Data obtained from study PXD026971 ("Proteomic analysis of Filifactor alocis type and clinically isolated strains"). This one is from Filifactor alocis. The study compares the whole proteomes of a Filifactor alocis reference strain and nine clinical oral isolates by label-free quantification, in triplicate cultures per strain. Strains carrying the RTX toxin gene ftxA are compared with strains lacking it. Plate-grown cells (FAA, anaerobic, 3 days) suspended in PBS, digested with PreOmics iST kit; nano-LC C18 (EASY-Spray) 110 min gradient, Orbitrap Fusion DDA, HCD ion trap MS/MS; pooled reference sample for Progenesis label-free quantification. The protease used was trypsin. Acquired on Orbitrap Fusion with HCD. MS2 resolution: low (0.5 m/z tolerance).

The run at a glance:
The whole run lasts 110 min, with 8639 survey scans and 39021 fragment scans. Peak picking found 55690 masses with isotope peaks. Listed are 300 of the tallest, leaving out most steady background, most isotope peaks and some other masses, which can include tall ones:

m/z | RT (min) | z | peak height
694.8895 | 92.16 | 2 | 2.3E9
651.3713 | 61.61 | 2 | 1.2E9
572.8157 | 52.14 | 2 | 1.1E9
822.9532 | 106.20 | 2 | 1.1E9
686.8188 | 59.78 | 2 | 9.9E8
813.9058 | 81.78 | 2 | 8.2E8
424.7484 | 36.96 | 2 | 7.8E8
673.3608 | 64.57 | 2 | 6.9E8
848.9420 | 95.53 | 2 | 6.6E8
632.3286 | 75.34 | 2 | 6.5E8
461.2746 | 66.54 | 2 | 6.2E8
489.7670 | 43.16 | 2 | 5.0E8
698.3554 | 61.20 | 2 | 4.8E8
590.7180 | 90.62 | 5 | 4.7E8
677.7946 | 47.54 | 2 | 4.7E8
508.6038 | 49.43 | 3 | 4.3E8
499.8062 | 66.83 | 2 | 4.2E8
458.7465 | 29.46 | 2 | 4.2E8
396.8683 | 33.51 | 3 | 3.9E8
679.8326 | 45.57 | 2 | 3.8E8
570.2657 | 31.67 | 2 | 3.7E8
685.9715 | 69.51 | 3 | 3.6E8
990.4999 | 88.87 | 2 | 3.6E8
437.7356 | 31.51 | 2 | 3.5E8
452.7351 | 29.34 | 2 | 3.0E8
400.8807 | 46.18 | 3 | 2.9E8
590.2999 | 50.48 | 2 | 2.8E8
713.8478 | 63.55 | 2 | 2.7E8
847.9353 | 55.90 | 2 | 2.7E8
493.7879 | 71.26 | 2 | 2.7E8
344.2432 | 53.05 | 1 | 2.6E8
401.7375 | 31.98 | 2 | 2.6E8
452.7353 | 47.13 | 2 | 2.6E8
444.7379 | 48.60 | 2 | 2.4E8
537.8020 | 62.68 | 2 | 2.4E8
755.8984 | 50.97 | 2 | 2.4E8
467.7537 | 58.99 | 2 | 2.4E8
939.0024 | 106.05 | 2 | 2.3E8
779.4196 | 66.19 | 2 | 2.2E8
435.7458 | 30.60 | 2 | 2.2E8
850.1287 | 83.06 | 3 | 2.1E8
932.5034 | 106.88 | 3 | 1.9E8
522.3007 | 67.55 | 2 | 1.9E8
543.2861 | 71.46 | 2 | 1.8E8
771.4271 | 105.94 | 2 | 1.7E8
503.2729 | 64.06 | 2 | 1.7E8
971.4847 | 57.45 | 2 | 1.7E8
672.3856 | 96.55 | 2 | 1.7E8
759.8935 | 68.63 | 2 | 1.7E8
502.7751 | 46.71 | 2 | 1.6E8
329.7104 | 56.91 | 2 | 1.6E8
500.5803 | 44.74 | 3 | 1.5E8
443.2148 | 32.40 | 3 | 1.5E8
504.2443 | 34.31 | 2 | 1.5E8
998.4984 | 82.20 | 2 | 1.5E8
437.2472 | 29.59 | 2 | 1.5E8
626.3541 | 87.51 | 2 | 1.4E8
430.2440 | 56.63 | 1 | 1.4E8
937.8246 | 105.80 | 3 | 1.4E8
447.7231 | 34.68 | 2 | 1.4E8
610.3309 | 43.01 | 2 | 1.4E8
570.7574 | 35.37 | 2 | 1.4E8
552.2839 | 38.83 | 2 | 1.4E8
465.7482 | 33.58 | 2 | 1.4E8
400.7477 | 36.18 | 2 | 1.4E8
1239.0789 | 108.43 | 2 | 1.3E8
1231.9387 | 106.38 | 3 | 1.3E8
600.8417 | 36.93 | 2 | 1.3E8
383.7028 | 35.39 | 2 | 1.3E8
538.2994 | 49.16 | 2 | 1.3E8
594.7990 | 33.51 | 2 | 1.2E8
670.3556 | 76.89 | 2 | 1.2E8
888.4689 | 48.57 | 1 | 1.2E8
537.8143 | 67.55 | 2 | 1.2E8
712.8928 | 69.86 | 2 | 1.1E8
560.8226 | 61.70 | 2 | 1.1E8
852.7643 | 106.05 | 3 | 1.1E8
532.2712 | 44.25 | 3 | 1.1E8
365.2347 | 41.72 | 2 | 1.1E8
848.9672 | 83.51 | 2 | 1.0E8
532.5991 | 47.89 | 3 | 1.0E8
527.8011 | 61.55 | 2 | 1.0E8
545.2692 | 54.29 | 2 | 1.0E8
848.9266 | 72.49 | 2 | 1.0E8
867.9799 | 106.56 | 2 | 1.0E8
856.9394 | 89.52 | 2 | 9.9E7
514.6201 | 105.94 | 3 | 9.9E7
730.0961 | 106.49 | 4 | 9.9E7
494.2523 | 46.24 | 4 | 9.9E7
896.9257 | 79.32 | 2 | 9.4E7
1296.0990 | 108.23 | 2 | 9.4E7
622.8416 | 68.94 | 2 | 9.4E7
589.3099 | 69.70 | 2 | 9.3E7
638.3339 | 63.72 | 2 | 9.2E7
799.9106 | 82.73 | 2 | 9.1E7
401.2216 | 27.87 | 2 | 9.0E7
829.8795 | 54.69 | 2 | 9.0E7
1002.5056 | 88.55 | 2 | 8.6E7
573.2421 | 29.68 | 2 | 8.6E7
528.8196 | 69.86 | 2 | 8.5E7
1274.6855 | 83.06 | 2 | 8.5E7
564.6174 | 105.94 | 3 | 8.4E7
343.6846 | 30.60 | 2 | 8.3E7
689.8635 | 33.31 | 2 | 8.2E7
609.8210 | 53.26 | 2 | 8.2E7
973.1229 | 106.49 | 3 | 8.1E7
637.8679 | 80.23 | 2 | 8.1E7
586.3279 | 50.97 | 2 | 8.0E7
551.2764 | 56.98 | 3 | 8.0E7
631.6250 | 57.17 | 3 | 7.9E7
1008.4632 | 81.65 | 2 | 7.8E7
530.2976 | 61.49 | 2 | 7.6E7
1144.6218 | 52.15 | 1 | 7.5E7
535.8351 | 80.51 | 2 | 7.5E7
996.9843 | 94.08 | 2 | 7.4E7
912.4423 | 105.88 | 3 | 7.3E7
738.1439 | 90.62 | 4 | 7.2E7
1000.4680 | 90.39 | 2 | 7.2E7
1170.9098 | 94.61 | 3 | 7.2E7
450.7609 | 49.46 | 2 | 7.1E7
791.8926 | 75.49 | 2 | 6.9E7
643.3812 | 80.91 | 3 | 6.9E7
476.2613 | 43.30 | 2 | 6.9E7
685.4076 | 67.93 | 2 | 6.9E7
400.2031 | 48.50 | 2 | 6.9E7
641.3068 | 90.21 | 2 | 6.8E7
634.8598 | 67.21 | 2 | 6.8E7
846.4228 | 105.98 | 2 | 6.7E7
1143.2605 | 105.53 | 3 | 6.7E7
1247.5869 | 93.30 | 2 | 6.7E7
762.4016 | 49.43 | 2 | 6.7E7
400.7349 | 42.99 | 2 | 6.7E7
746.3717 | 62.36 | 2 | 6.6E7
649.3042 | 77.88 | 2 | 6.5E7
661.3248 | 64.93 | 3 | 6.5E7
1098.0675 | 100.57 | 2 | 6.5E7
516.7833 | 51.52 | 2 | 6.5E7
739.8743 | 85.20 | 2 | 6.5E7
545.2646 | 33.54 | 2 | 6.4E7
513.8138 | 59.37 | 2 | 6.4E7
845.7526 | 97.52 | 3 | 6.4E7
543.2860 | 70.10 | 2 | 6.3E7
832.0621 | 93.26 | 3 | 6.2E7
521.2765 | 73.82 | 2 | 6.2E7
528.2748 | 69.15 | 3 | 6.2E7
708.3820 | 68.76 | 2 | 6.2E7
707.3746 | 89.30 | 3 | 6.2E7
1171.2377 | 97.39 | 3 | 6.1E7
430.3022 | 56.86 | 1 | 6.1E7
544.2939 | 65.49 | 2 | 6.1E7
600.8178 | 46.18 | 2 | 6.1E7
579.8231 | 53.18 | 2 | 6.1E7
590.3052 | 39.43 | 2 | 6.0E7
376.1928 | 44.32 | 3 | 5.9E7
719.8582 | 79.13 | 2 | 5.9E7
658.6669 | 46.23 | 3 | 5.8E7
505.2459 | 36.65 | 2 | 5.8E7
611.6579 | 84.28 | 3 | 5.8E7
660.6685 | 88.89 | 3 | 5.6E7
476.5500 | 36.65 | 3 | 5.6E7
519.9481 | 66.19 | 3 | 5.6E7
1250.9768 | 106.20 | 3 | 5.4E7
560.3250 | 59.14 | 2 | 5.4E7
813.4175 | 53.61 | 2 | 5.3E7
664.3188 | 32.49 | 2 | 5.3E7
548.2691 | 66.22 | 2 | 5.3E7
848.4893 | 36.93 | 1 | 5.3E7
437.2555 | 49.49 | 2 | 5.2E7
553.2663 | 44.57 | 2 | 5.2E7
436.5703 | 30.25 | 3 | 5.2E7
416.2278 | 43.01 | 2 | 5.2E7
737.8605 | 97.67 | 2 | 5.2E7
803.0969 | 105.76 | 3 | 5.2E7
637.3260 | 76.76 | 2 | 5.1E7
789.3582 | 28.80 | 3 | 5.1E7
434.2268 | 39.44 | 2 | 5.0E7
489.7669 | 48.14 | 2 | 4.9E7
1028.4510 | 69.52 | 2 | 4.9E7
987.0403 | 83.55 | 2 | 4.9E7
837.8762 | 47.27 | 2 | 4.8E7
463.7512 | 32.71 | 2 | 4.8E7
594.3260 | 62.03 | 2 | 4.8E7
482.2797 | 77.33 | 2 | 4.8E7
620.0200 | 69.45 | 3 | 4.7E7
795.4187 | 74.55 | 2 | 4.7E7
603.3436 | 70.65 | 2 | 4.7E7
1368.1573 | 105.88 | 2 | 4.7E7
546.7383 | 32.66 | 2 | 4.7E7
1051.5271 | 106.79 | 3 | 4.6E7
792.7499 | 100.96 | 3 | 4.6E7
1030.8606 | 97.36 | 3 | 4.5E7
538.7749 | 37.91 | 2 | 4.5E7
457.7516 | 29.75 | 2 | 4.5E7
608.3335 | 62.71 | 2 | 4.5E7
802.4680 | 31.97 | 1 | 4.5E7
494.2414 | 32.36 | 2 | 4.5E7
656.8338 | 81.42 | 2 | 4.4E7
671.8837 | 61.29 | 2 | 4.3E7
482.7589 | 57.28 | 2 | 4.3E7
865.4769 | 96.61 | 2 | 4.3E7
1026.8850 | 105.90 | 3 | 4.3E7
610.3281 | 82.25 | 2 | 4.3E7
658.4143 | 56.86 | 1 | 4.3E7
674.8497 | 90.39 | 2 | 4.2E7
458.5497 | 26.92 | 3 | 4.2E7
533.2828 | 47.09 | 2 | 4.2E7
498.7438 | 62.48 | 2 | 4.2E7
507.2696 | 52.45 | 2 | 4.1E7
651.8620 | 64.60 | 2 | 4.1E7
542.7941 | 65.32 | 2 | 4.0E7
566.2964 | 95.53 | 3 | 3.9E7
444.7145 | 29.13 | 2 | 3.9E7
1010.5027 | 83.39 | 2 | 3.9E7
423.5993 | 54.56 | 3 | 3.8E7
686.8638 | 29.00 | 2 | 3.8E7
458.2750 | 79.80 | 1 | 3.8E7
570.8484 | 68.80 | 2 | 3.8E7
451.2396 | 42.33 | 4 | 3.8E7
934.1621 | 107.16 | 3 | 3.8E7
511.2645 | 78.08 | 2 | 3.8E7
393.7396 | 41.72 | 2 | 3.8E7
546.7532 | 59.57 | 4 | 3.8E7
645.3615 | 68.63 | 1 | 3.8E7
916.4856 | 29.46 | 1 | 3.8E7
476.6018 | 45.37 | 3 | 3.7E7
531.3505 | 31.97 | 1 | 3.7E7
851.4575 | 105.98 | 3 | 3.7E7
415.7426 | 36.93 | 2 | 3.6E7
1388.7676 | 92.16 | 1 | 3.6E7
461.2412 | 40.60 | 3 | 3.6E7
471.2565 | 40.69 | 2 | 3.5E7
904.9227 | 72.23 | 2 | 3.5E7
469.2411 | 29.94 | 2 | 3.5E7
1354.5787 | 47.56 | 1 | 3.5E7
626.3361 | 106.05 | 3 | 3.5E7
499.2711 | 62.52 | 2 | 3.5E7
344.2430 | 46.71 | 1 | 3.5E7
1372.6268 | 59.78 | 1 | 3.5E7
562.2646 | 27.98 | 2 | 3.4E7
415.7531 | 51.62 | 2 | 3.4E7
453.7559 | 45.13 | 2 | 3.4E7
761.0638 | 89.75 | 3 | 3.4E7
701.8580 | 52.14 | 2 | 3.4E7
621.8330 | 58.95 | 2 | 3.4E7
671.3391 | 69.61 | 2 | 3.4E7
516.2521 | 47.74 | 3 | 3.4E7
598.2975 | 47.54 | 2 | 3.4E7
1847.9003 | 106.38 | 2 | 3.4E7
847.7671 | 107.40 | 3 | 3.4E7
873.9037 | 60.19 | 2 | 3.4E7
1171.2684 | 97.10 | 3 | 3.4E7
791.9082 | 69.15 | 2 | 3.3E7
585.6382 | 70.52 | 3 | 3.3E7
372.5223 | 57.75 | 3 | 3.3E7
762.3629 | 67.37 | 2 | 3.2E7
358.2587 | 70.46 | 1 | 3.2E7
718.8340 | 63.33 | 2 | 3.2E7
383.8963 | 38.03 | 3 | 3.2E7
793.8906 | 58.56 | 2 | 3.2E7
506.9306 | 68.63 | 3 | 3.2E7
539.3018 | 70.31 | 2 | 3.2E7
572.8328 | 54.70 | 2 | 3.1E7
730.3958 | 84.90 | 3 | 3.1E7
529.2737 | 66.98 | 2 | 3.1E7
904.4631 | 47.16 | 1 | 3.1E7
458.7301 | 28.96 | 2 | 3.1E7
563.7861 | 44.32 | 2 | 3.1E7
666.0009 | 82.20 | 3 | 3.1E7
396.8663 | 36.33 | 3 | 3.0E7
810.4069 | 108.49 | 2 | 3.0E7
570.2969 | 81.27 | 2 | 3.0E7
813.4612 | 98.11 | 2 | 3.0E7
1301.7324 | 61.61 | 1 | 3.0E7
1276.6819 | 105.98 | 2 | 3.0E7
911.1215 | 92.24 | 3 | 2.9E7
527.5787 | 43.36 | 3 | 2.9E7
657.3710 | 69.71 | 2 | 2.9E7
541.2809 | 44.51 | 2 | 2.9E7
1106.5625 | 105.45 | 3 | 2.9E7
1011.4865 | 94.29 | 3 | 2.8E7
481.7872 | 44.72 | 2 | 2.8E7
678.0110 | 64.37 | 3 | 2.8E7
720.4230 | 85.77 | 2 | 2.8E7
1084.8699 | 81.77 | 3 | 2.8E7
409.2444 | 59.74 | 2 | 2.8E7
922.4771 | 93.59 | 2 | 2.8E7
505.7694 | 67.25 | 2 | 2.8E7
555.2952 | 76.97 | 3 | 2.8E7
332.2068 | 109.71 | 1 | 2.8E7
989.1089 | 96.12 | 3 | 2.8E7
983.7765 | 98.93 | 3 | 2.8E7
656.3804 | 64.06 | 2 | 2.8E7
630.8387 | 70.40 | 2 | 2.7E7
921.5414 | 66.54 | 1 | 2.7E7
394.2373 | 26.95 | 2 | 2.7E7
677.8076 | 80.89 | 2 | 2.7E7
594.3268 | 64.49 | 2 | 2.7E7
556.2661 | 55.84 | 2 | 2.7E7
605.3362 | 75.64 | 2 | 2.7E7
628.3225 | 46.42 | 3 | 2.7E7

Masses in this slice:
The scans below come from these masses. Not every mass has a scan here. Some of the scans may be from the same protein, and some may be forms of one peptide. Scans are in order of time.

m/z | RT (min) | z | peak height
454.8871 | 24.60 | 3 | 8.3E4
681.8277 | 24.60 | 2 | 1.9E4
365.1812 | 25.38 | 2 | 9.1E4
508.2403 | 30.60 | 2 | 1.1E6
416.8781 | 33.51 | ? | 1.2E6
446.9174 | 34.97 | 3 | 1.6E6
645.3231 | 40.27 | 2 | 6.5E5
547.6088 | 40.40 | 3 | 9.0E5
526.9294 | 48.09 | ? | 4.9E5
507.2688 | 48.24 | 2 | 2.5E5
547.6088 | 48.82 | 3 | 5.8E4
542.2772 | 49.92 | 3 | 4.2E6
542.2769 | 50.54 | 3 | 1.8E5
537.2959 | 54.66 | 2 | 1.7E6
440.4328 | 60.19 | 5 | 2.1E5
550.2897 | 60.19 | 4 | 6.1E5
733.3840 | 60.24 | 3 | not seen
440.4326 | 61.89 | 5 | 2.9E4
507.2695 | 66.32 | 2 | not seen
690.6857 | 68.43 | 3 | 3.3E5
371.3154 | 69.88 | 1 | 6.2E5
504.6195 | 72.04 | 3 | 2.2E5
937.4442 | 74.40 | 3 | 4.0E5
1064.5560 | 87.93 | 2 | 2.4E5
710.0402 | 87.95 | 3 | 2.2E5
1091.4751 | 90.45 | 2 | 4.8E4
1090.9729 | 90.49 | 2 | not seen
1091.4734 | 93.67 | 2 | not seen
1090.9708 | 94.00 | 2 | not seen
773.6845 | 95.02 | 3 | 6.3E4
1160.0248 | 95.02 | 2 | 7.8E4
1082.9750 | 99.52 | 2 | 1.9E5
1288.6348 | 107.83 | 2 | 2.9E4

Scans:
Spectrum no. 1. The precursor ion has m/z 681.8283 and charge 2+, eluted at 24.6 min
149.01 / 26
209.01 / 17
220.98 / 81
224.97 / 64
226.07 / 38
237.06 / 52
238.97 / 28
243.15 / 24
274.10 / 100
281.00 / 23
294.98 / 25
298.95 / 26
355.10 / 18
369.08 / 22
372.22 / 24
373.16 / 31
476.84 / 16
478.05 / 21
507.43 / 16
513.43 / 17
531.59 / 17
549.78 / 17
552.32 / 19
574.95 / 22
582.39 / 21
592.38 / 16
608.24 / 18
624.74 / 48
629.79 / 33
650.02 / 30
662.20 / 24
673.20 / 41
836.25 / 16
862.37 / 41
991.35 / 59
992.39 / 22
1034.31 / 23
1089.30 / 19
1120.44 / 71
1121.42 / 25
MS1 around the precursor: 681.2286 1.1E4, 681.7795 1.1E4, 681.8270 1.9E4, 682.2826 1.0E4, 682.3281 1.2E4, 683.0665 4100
Assignment: NKEESLSGEDVR (99%)
Peak annotations: 224.97 (b2-H2O), 243.15 (b2), 274.10 (y2), 355.10 (b3-NH3), 372.22 (b3), 624.74 (y11 2+), 662.20 (y6), 862.37 (y8), 991.35 (y9), 992.39 (y9 M+1), 1089.30 (b10), 1120.44 (y10), 1121.42 (y10 M+1)

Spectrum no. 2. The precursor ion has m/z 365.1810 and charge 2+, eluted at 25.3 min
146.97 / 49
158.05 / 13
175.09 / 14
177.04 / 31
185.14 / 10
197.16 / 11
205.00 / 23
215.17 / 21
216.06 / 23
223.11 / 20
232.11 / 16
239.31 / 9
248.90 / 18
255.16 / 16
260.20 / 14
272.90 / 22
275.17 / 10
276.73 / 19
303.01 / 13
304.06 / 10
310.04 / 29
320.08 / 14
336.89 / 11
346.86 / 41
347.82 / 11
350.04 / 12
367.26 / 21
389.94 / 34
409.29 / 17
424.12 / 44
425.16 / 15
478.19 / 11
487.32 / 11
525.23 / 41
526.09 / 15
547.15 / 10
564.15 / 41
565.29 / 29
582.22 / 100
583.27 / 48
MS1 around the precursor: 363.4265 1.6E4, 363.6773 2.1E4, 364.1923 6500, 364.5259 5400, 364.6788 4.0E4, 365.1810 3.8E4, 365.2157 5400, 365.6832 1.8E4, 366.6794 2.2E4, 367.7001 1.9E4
Assignment: FGTGGYK (99%)
Peak annotations: 146.97 (y1), 177.04 (a2), 205.00 (b2), 310.04 (y2), 367.26 (y3), 424.12 (y4), 425.16 (y4 M+1), 525.23 (y5), 526.09 (y5 M+1), 582.22 (y6)

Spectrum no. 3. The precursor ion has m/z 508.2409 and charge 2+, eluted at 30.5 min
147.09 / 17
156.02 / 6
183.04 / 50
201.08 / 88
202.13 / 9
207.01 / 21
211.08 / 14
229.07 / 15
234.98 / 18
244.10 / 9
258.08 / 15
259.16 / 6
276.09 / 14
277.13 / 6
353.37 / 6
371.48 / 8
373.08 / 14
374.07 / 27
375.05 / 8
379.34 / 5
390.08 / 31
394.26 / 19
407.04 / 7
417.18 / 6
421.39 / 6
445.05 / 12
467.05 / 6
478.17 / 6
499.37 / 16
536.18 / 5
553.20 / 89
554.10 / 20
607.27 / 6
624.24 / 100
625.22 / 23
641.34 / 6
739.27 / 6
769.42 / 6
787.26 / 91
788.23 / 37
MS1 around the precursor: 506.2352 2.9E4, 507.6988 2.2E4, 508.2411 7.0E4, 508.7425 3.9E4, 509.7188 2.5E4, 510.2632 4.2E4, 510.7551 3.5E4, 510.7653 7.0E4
Assignment: EVYAYNEK (99%)
Peak annotations: 147.09 (y1), 201.08 (a2), 211.08 (b2-H2O), 229.07 (b2), 258.08 (y2-H2O), 276.09 (y2), 373.08 (y3-NH3), 374.07 (b3-H2O), 390.08 (y3), 394.26 (y6 2+), 499.37 (precursor-H2O 2+), 536.18 (y4-NH3), 553.20 (y4), 554.10 (y4 M+1), 607.27 (y5-NH3), 624.24 (y5), 625.22 (y5 M+1), 769.42 (y6-H2O), 787.26 (y6), 788.23 (y6 M+1)

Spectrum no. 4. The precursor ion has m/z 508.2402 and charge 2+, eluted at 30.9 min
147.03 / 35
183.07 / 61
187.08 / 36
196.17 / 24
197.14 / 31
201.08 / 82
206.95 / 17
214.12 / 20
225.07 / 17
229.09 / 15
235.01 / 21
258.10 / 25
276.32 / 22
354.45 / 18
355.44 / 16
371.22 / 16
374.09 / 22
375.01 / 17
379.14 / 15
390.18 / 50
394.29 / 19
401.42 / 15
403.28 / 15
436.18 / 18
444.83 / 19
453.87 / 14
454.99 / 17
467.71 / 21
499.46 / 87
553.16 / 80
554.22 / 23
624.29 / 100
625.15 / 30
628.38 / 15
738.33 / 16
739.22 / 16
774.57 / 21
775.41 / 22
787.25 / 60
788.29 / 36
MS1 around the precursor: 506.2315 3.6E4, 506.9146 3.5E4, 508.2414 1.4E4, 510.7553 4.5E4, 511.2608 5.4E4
The same precursor as scan 3 and at about the same time. Shared peaks include scan 3's b2, y1, y3, y4, y5, y6 and y6 2+.
Assignment: EVYAYNEK (99%)
Peak annotations: 147.03 (y1), 201.08 (a2), 229.09 (b2), 258.10 (y2-H2O), 374.09 (b3-H2O), 390.18 (y3), 394.29 (y6 2+), 499.46 (precursor-H2O 2+), 553.16 (y4), 554.22 (y4 M+1), 624.29 (y5), 625.15 (y5 M+1), 787.25 (y6), 788.29 (y6 M+1)

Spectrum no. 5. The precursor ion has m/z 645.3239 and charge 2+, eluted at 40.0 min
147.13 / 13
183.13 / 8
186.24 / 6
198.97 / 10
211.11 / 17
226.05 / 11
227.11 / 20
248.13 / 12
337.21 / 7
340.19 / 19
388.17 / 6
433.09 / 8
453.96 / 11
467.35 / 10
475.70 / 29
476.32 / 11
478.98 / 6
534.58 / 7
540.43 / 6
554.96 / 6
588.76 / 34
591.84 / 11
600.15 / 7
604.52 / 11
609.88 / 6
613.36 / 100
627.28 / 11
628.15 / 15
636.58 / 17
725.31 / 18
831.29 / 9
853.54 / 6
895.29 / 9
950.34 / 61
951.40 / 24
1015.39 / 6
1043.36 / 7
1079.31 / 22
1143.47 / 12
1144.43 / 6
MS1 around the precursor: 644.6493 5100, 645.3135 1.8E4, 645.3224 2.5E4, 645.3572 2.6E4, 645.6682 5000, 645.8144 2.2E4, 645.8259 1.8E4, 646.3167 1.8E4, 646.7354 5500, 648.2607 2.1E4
Assignment: LPEPQYEGQTK (99%)
Peak annotations: 147.13 (y1), 183.13 (a2), 211.11 (b2), 248.13 (y2), 340.19 (b3), 433.09 (y4), 475.70 (y8 2+), 540.43 (y9 2+), 588.76 (y10 2+), 636.58 (precursor-H2O 2+), 725.31 (y6), 853.54 (y7), 950.34 (y8), 951.40 (y8 M+1), 1143.47 (b10), 1144.43 (b10 M+1)

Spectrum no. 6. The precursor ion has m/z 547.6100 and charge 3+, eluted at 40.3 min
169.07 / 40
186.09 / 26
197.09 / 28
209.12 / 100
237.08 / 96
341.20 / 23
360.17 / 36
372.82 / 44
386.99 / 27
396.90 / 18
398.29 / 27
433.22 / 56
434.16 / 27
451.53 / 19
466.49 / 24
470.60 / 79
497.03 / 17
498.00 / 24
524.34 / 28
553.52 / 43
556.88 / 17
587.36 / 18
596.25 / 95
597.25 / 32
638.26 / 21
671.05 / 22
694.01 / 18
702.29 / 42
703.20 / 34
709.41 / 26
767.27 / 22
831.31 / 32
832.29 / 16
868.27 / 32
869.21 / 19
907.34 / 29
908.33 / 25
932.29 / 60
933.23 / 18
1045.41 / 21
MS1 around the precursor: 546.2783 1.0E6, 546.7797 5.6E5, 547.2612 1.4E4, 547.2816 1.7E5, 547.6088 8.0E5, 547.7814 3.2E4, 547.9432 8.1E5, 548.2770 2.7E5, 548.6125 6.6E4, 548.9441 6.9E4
Assignment: HVPVYLTEDM[Oxidation]VGHK (99%)
Peak annotations: 209.12 (a2), 237.08 (b2), 341.20 (y3), 396.90 (b7-H2O 2+), 433.22 (b4), 466.49 (y8 2+), 470.60 (b8 2+), 587.36 (y5), 596.25 (b5), 597.25 (b5 M+1), 694.01 (y12-H2O 2+), 702.29 (y6), 709.41 (b6), 831.31 (y7), 832.29 (y7 M+1), 932.29 (y8), 933.23 (y8 M+1), 1045.41 (y9)

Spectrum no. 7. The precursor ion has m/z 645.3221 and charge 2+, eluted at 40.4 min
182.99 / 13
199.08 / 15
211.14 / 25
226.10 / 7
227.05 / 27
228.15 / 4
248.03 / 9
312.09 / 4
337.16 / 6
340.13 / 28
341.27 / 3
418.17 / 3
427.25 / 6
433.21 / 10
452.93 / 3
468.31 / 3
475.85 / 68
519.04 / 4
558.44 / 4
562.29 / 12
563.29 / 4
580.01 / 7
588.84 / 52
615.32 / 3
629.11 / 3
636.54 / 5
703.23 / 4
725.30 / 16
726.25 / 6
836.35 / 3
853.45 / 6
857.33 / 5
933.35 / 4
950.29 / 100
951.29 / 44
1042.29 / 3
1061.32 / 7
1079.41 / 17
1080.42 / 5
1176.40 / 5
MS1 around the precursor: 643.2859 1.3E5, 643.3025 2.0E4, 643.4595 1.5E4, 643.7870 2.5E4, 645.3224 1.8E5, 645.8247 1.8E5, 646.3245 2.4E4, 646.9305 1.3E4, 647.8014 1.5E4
The same precursor as scan 5 and at about the same time. The peaks in common include that scan's b3, y2, y4, y6, y7, y8, y8 2+ and y10 2+.
Assignment: LPEPQYEGQTK (99%)
Peak annotations: 182.99 (a2), 211.14 (b2), 248.03 (y2), 312.09 (a3), 340.13 (b3), 418.17 (y7-H2O 2+), 427.25 (y7 2+), 433.21 (y4), 475.85 (y8 2+), 562.29 (y5), 563.29 (y5 M+1), 588.84 (y10 2+), 725.30 (y6), 726.25 (y6 M+1), 836.35 (y7-NH3), 853.45 (y7), 857.33 (b7), 933.35 (y8-NH3), 950.29 (y8), 951.29 (y8 M+1), 1042.29 (b9), 1079.41 (y9), 1080.42 (y9 M+1), 1176.40 (y10)

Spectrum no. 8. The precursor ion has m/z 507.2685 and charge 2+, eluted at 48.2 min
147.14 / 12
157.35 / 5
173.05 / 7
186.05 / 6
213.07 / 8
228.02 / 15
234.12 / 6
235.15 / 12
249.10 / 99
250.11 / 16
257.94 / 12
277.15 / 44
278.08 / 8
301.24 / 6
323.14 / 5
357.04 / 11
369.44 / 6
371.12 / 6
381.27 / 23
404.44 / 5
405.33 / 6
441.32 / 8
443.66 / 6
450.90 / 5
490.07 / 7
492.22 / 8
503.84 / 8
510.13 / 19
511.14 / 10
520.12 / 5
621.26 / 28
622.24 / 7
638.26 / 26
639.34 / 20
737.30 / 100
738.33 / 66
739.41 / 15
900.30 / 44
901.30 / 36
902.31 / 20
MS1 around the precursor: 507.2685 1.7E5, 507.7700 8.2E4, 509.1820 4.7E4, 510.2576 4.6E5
Assignment: IYVQEFSK (99%)
Peak annotations: 147.14 (y1), 234.12 (y2), 249.10 (a2), 277.15 (b2), 369.44 (y6 2+), 381.27 (y3), 450.90 (y7 2+), 492.22 (y4-H2O), 510.13 (y4), 621.26 (y5-NH3), 622.24 (y5-NH3 M+1), 638.26 (y5), 737.30 (y6), 900.30 (y7)

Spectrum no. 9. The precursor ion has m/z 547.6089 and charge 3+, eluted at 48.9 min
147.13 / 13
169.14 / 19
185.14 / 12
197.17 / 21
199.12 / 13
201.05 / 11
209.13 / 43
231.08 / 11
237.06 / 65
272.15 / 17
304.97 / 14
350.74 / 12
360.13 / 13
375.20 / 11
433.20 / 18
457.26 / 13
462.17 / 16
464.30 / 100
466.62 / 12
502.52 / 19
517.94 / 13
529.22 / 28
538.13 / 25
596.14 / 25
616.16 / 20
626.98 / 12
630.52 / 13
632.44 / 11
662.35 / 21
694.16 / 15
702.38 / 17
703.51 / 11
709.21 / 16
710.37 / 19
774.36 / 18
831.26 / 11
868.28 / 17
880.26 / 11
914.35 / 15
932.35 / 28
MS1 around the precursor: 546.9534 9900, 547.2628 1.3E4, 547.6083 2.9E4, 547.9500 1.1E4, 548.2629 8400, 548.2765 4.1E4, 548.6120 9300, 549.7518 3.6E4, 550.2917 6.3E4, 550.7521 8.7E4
Same precursor as scan 6, but 9 min later. Recurring here: that scan's b2, b4, b6, y6, y7, y8 and y8 2+.
Assignment: HVPVYLTEDM[Oxidation]VGHK (99%)
Peak annotations: 147.13 (y1), 209.13 (a2), 237.06 (b2), 433.20 (b4), 466.62 (y8 2+), 702.38 (y6), 709.21 (b6), 831.26 (y7), 932.35 (y8)

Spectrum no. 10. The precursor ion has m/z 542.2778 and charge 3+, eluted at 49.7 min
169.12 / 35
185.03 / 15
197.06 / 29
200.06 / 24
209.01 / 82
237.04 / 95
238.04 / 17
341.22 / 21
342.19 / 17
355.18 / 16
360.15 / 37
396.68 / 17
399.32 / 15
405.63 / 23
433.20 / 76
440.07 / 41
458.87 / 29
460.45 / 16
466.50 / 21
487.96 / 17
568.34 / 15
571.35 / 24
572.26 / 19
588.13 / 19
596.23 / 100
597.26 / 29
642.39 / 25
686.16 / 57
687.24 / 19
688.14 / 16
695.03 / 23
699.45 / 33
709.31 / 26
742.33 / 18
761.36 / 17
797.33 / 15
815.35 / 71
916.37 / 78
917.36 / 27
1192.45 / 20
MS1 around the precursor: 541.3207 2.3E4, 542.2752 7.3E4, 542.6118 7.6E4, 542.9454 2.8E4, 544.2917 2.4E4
Relative to scan 9, this peptide measures about 15.99 Da lighter. The peaks in common include that scan's b2, b4 and b6. Moved by the same mass, divided by the ion's charge: that scan's y6 to 686.16, y7 to 815.35, y8 to 916.37, y8 2+ to 458.87.
Assignment: HVPVYLTEDMVGHK (99%)
Peak annotations: 209.01 (a2), 237.04 (b2), 341.22 (y3), 355.18 (b6 2+), 396.68 (b7-H2O 2+), 399.32 (y7-H2O 2+), 405.63 (b7 2+), 433.20 (b4), 440.07 (y4), 458.87 (y8 2+), 571.35 (y5), 596.23 (b5), 597.26 (b5 M+1), 686.16 (y6), 687.24 (y6 M+1), 695.03 (y12 2+), 709.31 (b6), 815.35 (y7), 916.37 (y8), 917.36 (y8 M+1), 1192.45 (y10)

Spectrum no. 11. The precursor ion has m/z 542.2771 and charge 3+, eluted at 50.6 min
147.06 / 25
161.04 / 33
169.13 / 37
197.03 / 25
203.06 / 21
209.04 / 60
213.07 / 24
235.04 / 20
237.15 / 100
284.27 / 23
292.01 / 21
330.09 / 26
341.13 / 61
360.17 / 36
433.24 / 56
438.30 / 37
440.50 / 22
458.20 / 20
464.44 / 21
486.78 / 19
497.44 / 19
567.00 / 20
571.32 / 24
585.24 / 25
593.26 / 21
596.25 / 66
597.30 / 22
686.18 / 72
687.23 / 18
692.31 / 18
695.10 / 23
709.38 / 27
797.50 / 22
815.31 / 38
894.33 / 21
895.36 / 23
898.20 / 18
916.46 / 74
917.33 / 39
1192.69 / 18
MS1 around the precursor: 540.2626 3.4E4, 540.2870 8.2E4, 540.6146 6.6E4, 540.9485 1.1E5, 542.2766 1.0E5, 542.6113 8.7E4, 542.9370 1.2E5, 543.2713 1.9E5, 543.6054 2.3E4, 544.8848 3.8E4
The same precursor as scan 10. The peaks in common include scan 10's b6, y3, y5, y6, y7, y8, y10 and y12 2+.
Assignment: HVPVYLTEDMVGHK (99%)
Peak annotations: 147.06 (y1), 209.04 (a2), 237.15 (b2), 284.27 (y2), 341.13 (y3), 433.24 (b4), 571.32 (y5), 593.26 (b10 2+), 596.25 (b5), 597.30 (b5 M+1), 686.18 (y6), 687.23 (y6 M+1), 695.10 (y12 2+), 709.38 (b6), 815.31 (y7), 916.46 (y8), 917.33 (y8 M+1), 1192.69 (y10)

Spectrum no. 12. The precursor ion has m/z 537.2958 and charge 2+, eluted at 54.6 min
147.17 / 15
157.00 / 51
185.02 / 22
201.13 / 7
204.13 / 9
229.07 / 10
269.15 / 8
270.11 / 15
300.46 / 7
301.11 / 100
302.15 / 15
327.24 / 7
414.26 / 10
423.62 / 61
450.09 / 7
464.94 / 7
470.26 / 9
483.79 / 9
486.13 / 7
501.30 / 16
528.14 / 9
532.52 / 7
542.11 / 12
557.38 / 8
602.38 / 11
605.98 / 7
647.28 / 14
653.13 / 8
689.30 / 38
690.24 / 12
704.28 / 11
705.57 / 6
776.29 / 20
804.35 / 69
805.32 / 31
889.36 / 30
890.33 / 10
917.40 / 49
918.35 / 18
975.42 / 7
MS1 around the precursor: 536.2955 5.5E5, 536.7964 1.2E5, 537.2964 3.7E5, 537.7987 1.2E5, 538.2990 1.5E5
Assignment: GVLDSTSLPGK (99%)
Peak annotations: 147.17 (y1), 157.00 (b2), 204.13 (y2), 270.11 (b3), 301.11 (y3), 414.26 (y4), 450.09 (y9-H2O 2+), 501.30 (y5), 528.14 (precursor-H2O 2+), 602.38 (y6), 689.30 (y7), 690.24 (y7 M+1), 804.35 (y8), 805.32 (y8 M+1), 917.40 (y9), 918.35 (y9 M+1)

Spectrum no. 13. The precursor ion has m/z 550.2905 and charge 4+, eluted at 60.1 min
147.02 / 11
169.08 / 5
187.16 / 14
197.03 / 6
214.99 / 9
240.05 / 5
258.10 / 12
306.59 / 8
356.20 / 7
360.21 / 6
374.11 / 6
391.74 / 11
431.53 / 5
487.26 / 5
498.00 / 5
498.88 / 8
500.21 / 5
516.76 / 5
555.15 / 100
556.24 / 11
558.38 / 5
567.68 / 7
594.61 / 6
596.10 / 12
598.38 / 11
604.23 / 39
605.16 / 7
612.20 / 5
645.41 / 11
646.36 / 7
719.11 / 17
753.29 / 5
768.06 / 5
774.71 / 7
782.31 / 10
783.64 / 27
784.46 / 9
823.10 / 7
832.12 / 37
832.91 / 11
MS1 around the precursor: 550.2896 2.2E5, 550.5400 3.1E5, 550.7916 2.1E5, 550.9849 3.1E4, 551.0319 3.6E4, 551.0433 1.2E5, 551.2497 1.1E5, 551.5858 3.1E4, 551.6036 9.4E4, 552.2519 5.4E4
Assignment: SSTIFPEFVGHTIAVHDGRK (99%)
Peak annotations: 147.02 (y1), 258.10 (b3-H2O), 356.20 (y6 2+), 360.21 (y3), 391.74 (y7 2+ or y11-H2O 3+), 498.88 (y9 2+), 555.15 (y15 3+), 558.38 (y10-H2O 2+), 596.10 (y11 2+), 604.23 (y16 3+), 612.20 (y5), 645.41 (y12 2+), 719.11 (y13 2+), 782.31 (y7), 783.64 (y14 2+), 832.12 (y15 2+)

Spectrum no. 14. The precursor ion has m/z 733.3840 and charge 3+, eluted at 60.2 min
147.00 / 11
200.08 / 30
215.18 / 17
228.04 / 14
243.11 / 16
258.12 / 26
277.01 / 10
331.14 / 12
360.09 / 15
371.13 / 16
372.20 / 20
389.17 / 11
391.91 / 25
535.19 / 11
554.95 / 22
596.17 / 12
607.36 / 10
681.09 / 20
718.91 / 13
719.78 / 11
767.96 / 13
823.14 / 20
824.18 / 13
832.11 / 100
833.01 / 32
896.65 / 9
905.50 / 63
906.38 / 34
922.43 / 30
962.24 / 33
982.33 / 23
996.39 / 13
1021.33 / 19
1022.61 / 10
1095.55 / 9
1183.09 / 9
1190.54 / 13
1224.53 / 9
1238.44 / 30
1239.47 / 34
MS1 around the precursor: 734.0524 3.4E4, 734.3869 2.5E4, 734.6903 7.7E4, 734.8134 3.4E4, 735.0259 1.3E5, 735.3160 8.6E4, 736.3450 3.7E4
The same neutral mass as scan 13, in a different charge state and at about the same time. The peaks in common include scan 13's y3, y11 2+, y13 2+ and y15 2+.
Assignment: SSTIFPEFVGHTIAVHDGRK (90%)
Peak annotations: 147.00 (y1 or a2), 258.12 (b3-H2O), 360.09 (y3), 371.13 (b4-H2O), 389.17 (b4), 391.91 (y7 2+ or y11-H2O 3+), 596.17 (y11 2+), 718.91 (y13 2+), 823.14 (y15-H2O 2+), 832.11 (y15 2+), 896.65 (y16-H2O 2+), 905.50 (y16 2+), 962.24 (y17 2+), 996.39 (y9), 1190.54 (y11)

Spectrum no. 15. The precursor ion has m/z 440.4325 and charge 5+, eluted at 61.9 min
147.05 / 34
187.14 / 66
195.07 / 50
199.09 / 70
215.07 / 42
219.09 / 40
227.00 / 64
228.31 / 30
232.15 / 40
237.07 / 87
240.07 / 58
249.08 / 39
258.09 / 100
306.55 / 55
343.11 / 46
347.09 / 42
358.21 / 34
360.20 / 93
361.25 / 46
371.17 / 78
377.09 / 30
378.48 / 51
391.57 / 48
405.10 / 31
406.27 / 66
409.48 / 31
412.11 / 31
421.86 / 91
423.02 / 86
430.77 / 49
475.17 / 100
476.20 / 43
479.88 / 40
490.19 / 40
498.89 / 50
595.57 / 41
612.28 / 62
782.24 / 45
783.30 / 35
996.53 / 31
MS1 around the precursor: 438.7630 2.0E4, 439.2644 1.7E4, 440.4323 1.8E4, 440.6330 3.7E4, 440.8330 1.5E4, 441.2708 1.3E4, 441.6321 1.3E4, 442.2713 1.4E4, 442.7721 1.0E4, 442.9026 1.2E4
Same neutral mass as scan 13, in a different charge state, but 2 min later. Recurring here: scan 13's y3, y5 and y7.
Assignment: SSTIFPEFVGHTIAVHDGRK (99%)
Peak annotations: 147.05 (y1 or a2), 360.20 (y3), 430.77 (y12 3+), 475.17 (y4), 476.20 (y4 M+1), 479.88 (y13 3+), 595.57 (y11 2+), 612.28 (y5), 782.24 (y7), 996.53 (y9)

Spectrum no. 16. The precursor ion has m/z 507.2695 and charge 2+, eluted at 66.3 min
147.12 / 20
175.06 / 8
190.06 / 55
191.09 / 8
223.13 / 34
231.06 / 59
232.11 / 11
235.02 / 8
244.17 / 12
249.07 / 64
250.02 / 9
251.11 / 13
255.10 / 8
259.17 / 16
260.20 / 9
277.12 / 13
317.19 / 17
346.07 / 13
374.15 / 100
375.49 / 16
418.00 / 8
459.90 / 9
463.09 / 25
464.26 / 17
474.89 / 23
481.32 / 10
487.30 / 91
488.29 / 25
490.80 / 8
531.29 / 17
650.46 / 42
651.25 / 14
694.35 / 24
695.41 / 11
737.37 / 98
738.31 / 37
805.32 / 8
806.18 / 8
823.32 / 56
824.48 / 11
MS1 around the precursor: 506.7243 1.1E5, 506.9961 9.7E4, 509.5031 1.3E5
Assignment: EFSYLGGLK (99%)
Peak annotations: 147.12 (y1), 244.17 (y5 2+), 249.07 (a2), 259.17 (b2-H2O), 260.20 (y2), 277.12 (b2), 317.19 (y3), 346.07 (b3-H2O), 374.15 (y4), 487.30 (y5), 488.29 (y5 M+1), 650.46 (y6), 737.37 (y7), 738.31 (y7 M+1)

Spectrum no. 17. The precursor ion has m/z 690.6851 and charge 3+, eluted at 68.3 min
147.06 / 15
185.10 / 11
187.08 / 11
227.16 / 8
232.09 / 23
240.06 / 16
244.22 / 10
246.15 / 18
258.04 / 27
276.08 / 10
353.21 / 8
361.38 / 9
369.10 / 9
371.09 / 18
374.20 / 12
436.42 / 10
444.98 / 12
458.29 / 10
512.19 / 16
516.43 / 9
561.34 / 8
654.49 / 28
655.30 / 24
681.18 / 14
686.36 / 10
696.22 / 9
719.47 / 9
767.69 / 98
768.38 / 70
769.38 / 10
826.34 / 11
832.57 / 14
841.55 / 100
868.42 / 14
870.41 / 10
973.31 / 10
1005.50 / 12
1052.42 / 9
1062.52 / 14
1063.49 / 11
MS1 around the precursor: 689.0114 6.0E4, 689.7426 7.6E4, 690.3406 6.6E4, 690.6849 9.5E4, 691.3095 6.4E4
Compared with scan 14, the neutral mass is about 128.10 Da lighter. Moved by the same mass, divided by the ion's charge: scan 14's y3 to 232.09 (y2 here), y9 to 868.42 (y8 here), y11 to 1062.52 (y10 here), y15 2+ to 767.69 (y14 2+ here), y16 2+ to 841.55 (y15 2+ here).
Assignment: SSTIFPEFVGHTIAVHDGR (98%)
Peak annotations: 147.06 (a2), 232.09 (y2), 258.04 (b3-H2O), 276.08 (b3), 371.09 (b4-H2O), 561.34 (y15 3+), 719.47 (y13 2+), 767.69 (y14 2+), 832.57 (y15-H2O 2+), 841.55 (y15 2+), 868.42 (y8), 1005.50 (y9), 1062.52 (y10), 1063.49 (y10 M+1)

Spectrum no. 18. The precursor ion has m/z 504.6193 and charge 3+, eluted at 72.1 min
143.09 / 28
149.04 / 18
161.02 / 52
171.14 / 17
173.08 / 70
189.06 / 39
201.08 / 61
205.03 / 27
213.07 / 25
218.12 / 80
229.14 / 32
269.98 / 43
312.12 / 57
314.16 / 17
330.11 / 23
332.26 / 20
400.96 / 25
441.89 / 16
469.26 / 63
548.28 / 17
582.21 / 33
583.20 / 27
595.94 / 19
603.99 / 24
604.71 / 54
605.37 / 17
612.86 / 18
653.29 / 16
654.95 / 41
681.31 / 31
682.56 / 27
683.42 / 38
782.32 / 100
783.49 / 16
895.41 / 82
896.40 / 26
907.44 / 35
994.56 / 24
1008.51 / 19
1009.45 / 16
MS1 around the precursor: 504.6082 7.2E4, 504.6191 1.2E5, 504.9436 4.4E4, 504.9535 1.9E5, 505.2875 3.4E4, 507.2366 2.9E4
Assignment: STVETVLTVLHAGGK (99%)
Peak annotations: 161.02 (a2), 189.06 (b2), 314.16 (y4-H2O), 441.89 (y13 3+), 469.26 (y5), 548.28 (y11 2+), 582.21 (y6), 603.99 (y12-H2O 2+), 612.86 (y12 2+), 653.29 (y13-H2O 2+), 654.95 (b13 2+), 681.31 (y7), 683.42 (b14 2+), 782.32 (y8), 783.49 (y8 M+1), 895.41 (y9), 896.40 (y9 M+1), 994.56 (y10)

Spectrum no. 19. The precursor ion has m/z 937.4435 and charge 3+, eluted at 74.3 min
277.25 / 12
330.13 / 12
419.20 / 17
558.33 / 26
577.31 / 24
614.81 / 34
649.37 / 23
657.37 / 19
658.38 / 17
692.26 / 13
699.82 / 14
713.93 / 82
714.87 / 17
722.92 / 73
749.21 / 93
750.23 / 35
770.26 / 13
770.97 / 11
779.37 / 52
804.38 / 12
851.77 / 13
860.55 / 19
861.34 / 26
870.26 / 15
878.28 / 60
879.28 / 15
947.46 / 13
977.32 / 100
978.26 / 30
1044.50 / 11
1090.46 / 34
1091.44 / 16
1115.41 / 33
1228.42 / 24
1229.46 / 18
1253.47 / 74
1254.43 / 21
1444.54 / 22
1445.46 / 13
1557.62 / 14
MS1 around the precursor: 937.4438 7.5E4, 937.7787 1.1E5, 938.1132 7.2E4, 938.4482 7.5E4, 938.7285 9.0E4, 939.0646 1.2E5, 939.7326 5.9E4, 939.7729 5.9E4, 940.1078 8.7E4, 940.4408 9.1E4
Assignment: LADC[Carbamidomethyl]SERDPALSEIYIVEGDSAGGSAK (99%)
Peak annotations: 419.20 (y5), 558.33 (b10 2+), 577.31 (y7), 614.81 (b11 2+), 649.37 (b12-H2O 2+), 692.26 (y8), 713.93 (b13-H2O 2+), 722.92 (b13 2+), 749.21 (y9), 750.23 (y9 M+1), 770.26 (b14-H2O 2+), 779.37 (b14 2+), 851.77 (b15-H2O 2+), 861.34 (b15 2+ or y10-NH3), 878.28 (y10), 879.28 (y10 M+1), 977.32 (y11), 978.26 (y11 M+1), 1090.46 (y12), 1091.44 (y12 M+1), 1115.41 (b10), 1228.42 (b11), 1229.46 (b11 M+1), 1253.47 (y13 or b24 2+), 1444.54 (b13), 1445.46 (b13 M+1), 1557.62 (b14)

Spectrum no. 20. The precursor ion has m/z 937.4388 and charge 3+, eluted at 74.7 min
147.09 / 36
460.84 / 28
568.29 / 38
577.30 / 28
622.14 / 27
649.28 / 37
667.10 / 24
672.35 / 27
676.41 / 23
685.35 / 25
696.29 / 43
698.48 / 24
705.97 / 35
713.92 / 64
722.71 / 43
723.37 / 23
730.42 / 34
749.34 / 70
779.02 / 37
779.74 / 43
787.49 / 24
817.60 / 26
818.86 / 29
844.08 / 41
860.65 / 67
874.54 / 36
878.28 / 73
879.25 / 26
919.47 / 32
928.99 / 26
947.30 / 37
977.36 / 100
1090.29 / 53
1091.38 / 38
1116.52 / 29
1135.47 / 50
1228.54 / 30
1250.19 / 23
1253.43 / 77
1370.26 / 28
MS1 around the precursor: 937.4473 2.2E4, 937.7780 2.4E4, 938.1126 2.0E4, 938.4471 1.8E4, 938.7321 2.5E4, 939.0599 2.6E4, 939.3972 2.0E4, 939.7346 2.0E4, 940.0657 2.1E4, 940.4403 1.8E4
The same precursor as scan 19 and at about the same time. Recurring here: that scan's b11, b13 2+, b14 2+, y7, y9, y10, y11 and y12.
Assignment: LADC[Carbamidomethyl]SERDPALSEIYIVEGDSAGGSAK (90%)
Peak annotations: 147.09 (y1), 577.30 (y7), 676.41 (b6), 713.92 (b13-H2O 2+), 722.71 (b13 2+), 749.34 (y9), 779.74 (b14 2+), 860.65 (b15 2+), 878.28 (y10), 879.25 (y10 M+1), 947.30 (b8), 977.36 (y11), 1090.29 (y12), 1091.38 (y12 M+1), 1228.54 (b11), 1253.43 (y13 or b24 2+)

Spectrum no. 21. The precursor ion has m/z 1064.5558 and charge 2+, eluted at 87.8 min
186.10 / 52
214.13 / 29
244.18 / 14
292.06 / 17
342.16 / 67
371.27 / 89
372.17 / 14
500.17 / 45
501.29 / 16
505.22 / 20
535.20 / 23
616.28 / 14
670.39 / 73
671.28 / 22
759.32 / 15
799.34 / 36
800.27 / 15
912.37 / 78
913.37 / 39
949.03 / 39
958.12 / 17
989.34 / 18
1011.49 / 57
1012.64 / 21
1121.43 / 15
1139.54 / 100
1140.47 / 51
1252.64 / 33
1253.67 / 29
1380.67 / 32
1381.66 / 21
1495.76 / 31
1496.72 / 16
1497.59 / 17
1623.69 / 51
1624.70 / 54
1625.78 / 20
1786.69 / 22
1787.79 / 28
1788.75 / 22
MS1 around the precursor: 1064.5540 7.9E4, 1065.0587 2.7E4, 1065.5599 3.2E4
Assignment: NVQYGADQIQVLEGLEPVR (99%)
Peak annotations: 186.10 (a2), 214.13 (b2), 342.16 (b3), 371.27 (y3), 372.17 (y3 M+1), 500.17 (y4), 501.29 (y4 M+1), 505.22 (b4), 616.28 (b6-NH3), 670.39 (y6), 671.28 (y6 M+1), 799.34 (y7), 800.27 (y7 M+1), 912.37 (y8), 913.37 (y8 M+1), 949.03 (y17-H2O 2+), 958.12 (y17 2+), 989.34 (b9), 1011.49 (y9), 1012.64 (y9 M+1), 1139.54 (y10), 1140.47 (y10 M+1), 1252.64 (y11), 1253.67 (y11 M+1), 1380.67 (y12), 1381.66 (y12 M+1), 1495.76 (y13), 1496.72 (y13 M+1), 1497.59 (b14-H2O), 1623.69 (y15), 1624.70 (y15 M+1), 1786.69 (y16), 1787.79 (y16 M+1)

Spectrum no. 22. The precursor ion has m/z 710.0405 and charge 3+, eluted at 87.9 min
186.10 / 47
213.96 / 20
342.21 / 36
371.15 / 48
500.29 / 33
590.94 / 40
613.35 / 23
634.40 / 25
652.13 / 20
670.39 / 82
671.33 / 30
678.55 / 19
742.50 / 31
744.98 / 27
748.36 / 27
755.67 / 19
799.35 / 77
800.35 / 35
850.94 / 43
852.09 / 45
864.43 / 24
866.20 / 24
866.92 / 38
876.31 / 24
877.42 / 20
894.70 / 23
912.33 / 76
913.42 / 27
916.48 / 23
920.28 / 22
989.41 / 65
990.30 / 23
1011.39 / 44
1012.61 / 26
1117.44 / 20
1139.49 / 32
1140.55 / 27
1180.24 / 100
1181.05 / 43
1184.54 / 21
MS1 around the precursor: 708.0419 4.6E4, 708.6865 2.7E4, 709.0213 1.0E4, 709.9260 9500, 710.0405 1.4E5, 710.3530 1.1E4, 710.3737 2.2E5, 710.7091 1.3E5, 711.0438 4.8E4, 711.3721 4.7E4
Same neutral mass as scan 21, at another charge and at about the same time. The peaks in common include that scan's b9, y3, y4, y6, y7, y8, y9 and y10.
Assignment: NVQYGADQIQVLEGLEPVR (99%)
Peak annotations: 186.10 (a2), 213.96 (b2), 342.21 (b3), 371.15 (y3), 500.29 (y4), 613.35 (y5), 670.39 (y6), 671.33 (y6 M+1), 748.36 (y13 2+ or b7), 799.35 (y7), 800.35 (y7 M+1), 876.31 (b8), 912.33 (y8), 913.42 (y8 M+1), 989.41 (b9), 990.30 (b9 M+1), 1011.39 (y9), 1117.44 (b10), 1139.49 (y10), 1140.55 (y10 M+1)

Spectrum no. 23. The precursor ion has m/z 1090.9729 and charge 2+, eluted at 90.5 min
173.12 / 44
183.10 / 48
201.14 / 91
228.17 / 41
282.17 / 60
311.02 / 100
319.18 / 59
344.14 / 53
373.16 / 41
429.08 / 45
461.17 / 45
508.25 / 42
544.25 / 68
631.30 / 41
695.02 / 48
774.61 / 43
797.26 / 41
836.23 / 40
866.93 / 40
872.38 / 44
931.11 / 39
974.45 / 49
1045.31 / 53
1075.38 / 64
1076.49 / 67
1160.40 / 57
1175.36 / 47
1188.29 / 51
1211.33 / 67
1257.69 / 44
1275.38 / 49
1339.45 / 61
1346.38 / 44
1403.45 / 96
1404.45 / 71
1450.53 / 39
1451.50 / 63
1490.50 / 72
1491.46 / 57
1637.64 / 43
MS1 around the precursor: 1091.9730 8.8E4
Assignment: VTVEDFSGADDTFSMLM[Oxidation]GDK (90%) / VTVEDFSGADDTFSM[Oxidation]LMGDK (10%)
Positional isomers that this scan does not fully resolve.
Peak annotations for the first candidate: 173.12 (a2), 183.10 (b2-H2O), 201.14 (b2), 282.17 (b3-H2O), 319.18 (y3), 429.08 (b4), 544.25 (b5), 797.26 (y7), 1045.31 (y9), 1160.40 (y10), 1275.38 (y11), 1346.38 (y12), 1403.45 (y13), 1404.45 (y13 M+1), 1490.50 (y14), 1491.46 (y14 M+1), 1637.64 (y15)

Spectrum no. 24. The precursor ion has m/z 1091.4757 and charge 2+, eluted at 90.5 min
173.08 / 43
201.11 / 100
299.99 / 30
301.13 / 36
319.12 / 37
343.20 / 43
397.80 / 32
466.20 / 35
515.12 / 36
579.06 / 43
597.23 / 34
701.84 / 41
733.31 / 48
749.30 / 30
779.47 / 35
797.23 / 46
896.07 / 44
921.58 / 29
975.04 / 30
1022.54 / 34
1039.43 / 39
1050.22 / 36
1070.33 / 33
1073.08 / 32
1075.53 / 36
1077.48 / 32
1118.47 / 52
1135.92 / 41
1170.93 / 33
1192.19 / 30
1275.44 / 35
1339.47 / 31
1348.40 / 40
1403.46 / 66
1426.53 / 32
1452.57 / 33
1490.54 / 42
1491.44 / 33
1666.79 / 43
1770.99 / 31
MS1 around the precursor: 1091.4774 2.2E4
Assignment: VTVEDFSGADDTFSMLM[Oxidation]GDK as its M+1 isotope (90%)
Peak annotations: 173.08 (a2), 201.11 (b2), 299.99 (b3), 319.12 (y3), 466.20 (y4), 797.23 (y7), 1275.44 (y11), 1403.46 (y13), 1490.54 (y14), 1491.44 (y14 M+1)

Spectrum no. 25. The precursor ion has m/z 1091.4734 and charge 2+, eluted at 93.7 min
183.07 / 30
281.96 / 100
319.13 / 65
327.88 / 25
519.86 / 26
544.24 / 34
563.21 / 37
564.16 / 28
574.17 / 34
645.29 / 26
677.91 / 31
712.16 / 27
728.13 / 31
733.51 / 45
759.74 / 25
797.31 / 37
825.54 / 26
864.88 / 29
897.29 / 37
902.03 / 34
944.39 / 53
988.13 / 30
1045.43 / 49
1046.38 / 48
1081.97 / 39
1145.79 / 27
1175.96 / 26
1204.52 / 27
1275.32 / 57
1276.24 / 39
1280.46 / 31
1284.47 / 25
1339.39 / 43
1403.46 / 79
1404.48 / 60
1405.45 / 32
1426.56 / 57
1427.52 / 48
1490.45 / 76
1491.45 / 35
Assignment: VTVEDFSGADDTFSM[Oxidation]LMGDK as its M+1 isotope (50%) / VTVEDFSGADDTFSMLM[Oxidation]GDK as its M+1 isotope (35%)
Positional isomers that this scan does not fully resolve.
Peak annotations for the first candidate: 183.07 (b2-H2O), 319.13 (y3), 544.24 (b5), 563.21 (y5), 797.31 (y7), 944.39 (y8), 1045.43 (y9), 1081.97 (precursor-H2O 2+), 1275.32 (y11), 1276.24 (y11 M+1), 1403.46 (y13), 1404.48 (y13 M+1), 1490.45 (y14), 1491.45 (y14 M+1)

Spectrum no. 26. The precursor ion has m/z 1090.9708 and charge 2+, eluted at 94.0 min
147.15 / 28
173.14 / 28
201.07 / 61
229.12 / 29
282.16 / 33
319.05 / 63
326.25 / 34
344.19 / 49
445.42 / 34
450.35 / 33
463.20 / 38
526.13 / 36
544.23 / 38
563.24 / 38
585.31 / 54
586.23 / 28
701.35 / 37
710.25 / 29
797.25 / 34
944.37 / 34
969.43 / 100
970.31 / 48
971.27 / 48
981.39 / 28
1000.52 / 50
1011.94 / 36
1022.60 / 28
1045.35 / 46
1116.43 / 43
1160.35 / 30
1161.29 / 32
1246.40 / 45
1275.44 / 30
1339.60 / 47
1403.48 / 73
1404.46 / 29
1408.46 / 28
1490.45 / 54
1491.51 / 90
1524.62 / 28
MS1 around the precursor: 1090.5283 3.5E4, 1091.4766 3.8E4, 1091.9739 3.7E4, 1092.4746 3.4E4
The same precursor as scan 23, but 4 min later. A modification may sit on another residue here, which would move the fragments between the two sites. Recurring here: that scan's b5, y3, y7, y9, y10, y11, y13 and y14.
Assignment: VTVEDFSGADDTFSM[Oxidation]LMGDK (90%) / VTVEDFSGADDTFSMLM[Oxidation]GDK (10%)
Positional isomers that this scan does not fully resolve.
Peak annotations for the first candidate: 147.15 (y1), 173.14 (a2), 201.07 (b2), 282.16 (b3-H2O), 319.05 (y3), 526.13 (b5-H2O), 544.23 (b5), 563.24 (y5), 710.25 (y6), 797.25 (y7), 944.37 (y8), 1045.35 (y9), 1160.35 (y10), 1275.44 (y11), 1403.48 (y13), 1404.46 (y13 M+1), 1490.45 (y14)

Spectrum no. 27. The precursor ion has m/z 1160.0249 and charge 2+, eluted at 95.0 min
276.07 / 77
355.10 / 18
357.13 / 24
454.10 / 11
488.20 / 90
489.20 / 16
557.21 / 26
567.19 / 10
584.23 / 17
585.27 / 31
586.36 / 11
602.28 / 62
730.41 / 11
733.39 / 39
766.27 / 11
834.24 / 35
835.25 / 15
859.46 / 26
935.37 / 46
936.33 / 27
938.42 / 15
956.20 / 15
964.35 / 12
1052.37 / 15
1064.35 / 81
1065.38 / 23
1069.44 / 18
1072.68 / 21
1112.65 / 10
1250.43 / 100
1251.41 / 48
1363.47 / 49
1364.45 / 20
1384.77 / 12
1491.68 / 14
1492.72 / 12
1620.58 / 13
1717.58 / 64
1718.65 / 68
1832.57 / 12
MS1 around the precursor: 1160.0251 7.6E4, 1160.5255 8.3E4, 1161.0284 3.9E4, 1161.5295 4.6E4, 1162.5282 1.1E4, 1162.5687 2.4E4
Assignment: GLGEMNPEQLWETTMNPDTR (99%)
Peak annotations: 276.07 (y2), 357.13 (b4), 488.20 (y4 or b5), 584.23 (b6-H2O or y5-H2O), 585.27 (b6-NH3 or y5-NH3), 602.28 (y5 or b6), 733.39 (y6), 834.24 (y7), 835.25 (y7 M+1), 859.46 (y14 2+), 935.37 (y8), 936.33 (y8 M+1), 938.42 (b9-H2O), 956.20 (b9), 1052.37 (b10-NH3), 1064.35 (y9), 1065.38 (y9 M+1), 1069.44 (b10), 1250.43 (y10), 1251.41 (y10 M+1), 1363.47 (y11), 1364.45 (y11 M+1), 1384.77 (b12), 1491.68 (y12), 1492.72 (y12 M+1), 1620.58 (y13), 1717.58 (y14), 1718.65 (y14 M+1)

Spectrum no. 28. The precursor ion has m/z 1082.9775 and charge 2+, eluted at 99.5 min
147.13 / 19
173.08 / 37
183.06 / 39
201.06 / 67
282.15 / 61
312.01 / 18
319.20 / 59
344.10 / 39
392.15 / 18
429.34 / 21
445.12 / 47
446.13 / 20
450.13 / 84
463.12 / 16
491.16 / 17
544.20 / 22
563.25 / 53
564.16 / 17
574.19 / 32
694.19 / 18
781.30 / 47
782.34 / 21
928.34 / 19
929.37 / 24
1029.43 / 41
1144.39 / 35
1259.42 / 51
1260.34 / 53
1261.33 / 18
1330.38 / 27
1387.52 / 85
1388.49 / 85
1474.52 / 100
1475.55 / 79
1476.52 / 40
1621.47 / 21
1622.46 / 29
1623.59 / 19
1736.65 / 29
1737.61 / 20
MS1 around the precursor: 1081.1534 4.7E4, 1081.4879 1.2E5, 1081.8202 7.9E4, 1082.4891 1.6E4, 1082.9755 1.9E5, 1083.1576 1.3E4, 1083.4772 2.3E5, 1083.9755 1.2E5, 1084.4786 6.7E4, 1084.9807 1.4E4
Against scan 26, the neutral mass is about 15.99 Da lighter. The peaks in common include scan 26's b2, b5, y1, y3 and y5. Moved by the same mass: that scan's y6 to 694.19, y7 to 781.30, y8 to 928.34, y9 to 1029.43, y10 to 1144.39.
Assignment: VTVEDFSGADDTFSMLMGDK (99%)
Peak annotations: 147.13 (y1), 173.08 (a2), 183.06 (b2-H2O), 201.06 (b2), 282.15 (b3-H2O), 319.20 (y3), 429.34 (b4), 450.13 (y4), 544.20 (b5), 563.25 (y5), 564.16 (y5 M+1), 694.19 (y6), 781.30 (y7), 782.34 (y7 M+1), 928.34 (y8), 1029.43 (y9), 1144.39 (y10), 1259.42 (y11), 1330.38 (y12), 1387.52 (y13), 1388.49 (y13 M+1), 1474.52 (y14), 1475.55 (y14 M+1), 1621.47 (y15), 1736.65 (y16), 1737.61 (y16 M+1)

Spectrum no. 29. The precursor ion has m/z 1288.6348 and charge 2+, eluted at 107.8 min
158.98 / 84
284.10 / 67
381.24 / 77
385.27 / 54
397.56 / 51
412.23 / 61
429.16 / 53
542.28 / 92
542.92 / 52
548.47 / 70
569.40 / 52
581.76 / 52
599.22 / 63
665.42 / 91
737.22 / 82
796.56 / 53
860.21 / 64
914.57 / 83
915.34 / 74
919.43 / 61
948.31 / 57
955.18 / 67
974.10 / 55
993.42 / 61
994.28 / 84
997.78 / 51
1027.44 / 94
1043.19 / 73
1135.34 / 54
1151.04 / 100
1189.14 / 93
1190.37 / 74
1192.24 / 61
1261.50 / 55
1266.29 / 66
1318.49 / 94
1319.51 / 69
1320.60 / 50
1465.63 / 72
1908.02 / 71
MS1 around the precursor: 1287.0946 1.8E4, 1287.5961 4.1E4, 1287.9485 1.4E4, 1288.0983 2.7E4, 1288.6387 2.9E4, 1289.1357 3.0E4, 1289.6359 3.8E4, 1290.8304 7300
Assignment: SVVDSFLAEYFGAYLEENPQVAK (90%)
Peak annotations: 158.98 (a2), 542.28 (y5), 914.57 (y8), 948.31 (b9), 1027.44 (y9), 1261.50 (y11), 1318.49 (y12), 1319.51 (y12 M+1), 1465.63 (y13)

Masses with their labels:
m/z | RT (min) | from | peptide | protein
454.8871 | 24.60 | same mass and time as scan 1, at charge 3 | NKEESLSGEDVR | gyrB
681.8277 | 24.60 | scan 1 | NKEESLSGEDVR | gyrB
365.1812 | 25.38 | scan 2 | FGTGGYK | gyrB
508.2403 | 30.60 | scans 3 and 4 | EVYAYNEK | gyrB
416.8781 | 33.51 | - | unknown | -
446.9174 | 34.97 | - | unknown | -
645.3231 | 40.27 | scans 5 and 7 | LPEPQYEGQTK | gyrB
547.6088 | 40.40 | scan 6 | HVPVYLTEDM[Oxidation]VGHK | rpsS
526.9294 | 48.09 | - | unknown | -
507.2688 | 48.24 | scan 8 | IYVQEFSK | gyrB
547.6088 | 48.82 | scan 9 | HVPVYLTEDM[Oxidation]VGHK | rpsS
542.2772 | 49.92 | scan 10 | HVPVYLTEDMVGHK | rpsS
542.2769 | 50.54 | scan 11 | HVPVYLTEDMVGHK | rpsS
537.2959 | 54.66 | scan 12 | GVLDSTSLPGK | gyrB
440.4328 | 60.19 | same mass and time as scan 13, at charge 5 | SSTIFPEFVGHTIAVHDGRK | rpsS
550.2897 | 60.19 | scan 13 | SSTIFPEFVGHTIAVHDGRK | rpsS
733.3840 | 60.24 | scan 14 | SSTIFPEFVGHTIAVHDGRK | rpsS
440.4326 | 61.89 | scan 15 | SSTIFPEFVGHTIAVHDGRK | rpsS
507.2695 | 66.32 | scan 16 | EFSYLGGLK | gyrB
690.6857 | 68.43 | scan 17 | SSTIFPEFVGHTIAVHDGR | rpsS
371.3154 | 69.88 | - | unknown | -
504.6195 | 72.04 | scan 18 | STVETVLTVLHAGGK | gyrB
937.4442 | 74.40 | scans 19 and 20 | LADC[Carbamidomethyl]SERDPALSEIYIVEGDSAGGSAK | gyrB
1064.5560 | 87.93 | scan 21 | NVQYGADQIQVLEGLEPVR | gyrB
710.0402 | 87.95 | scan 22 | NVQYGADQIQVLEGLEPVR | gyrB
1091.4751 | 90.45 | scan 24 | VTVEDFSGADDTFSMLM[Oxidation]GDK as its M+1 isotope | gyrB
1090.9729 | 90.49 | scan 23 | VTVEDFSGADDTFSMLM[Oxidation]GDK (site uncertain) | gyrB
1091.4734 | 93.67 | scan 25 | VTVEDFSGADDTFSM[Oxidation]LMGDK as its M+1 isotope (site uncertain) | gyrB
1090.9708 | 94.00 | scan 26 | VTVEDFSGADDTFSM[Oxidation]LMGDK (site uncertain) | gyrB
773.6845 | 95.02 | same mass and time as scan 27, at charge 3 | GLGEMNPEQLWETTMNPDTR | gyrB
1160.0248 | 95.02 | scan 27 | GLGEMNPEQLWETTMNPDTR | gyrB
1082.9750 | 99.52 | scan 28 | VTVEDFSGADDTFSMLMGDK | gyrB
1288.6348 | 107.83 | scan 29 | SVVDSFLAEYFGAYLEENPQVAK | gyrB

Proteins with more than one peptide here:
- Scans 1, 2, 3, 4, 5, 7, 8, 12, 16, 18, 19, 20, 21, 22, 23, 24, 25, 26, 27, 28 and 29: 13 peptides of DNA gyrase subunit B (gyrB, D6GSU7). These scans cover residues 8-26, 94-115, 145-152, 221-229, 309-320, 331-341, 351-373, 400-437, 546-553, 575-594 and 599-618 of its 638 residues.
- Scans 6, 9, 10, 11, 13, 14, 15 and 17: 3 peptides of Small ribosomal subunit protein uS19 (rpsS, D6GQ68). These scans cover residues 37-70 of its 93 residues.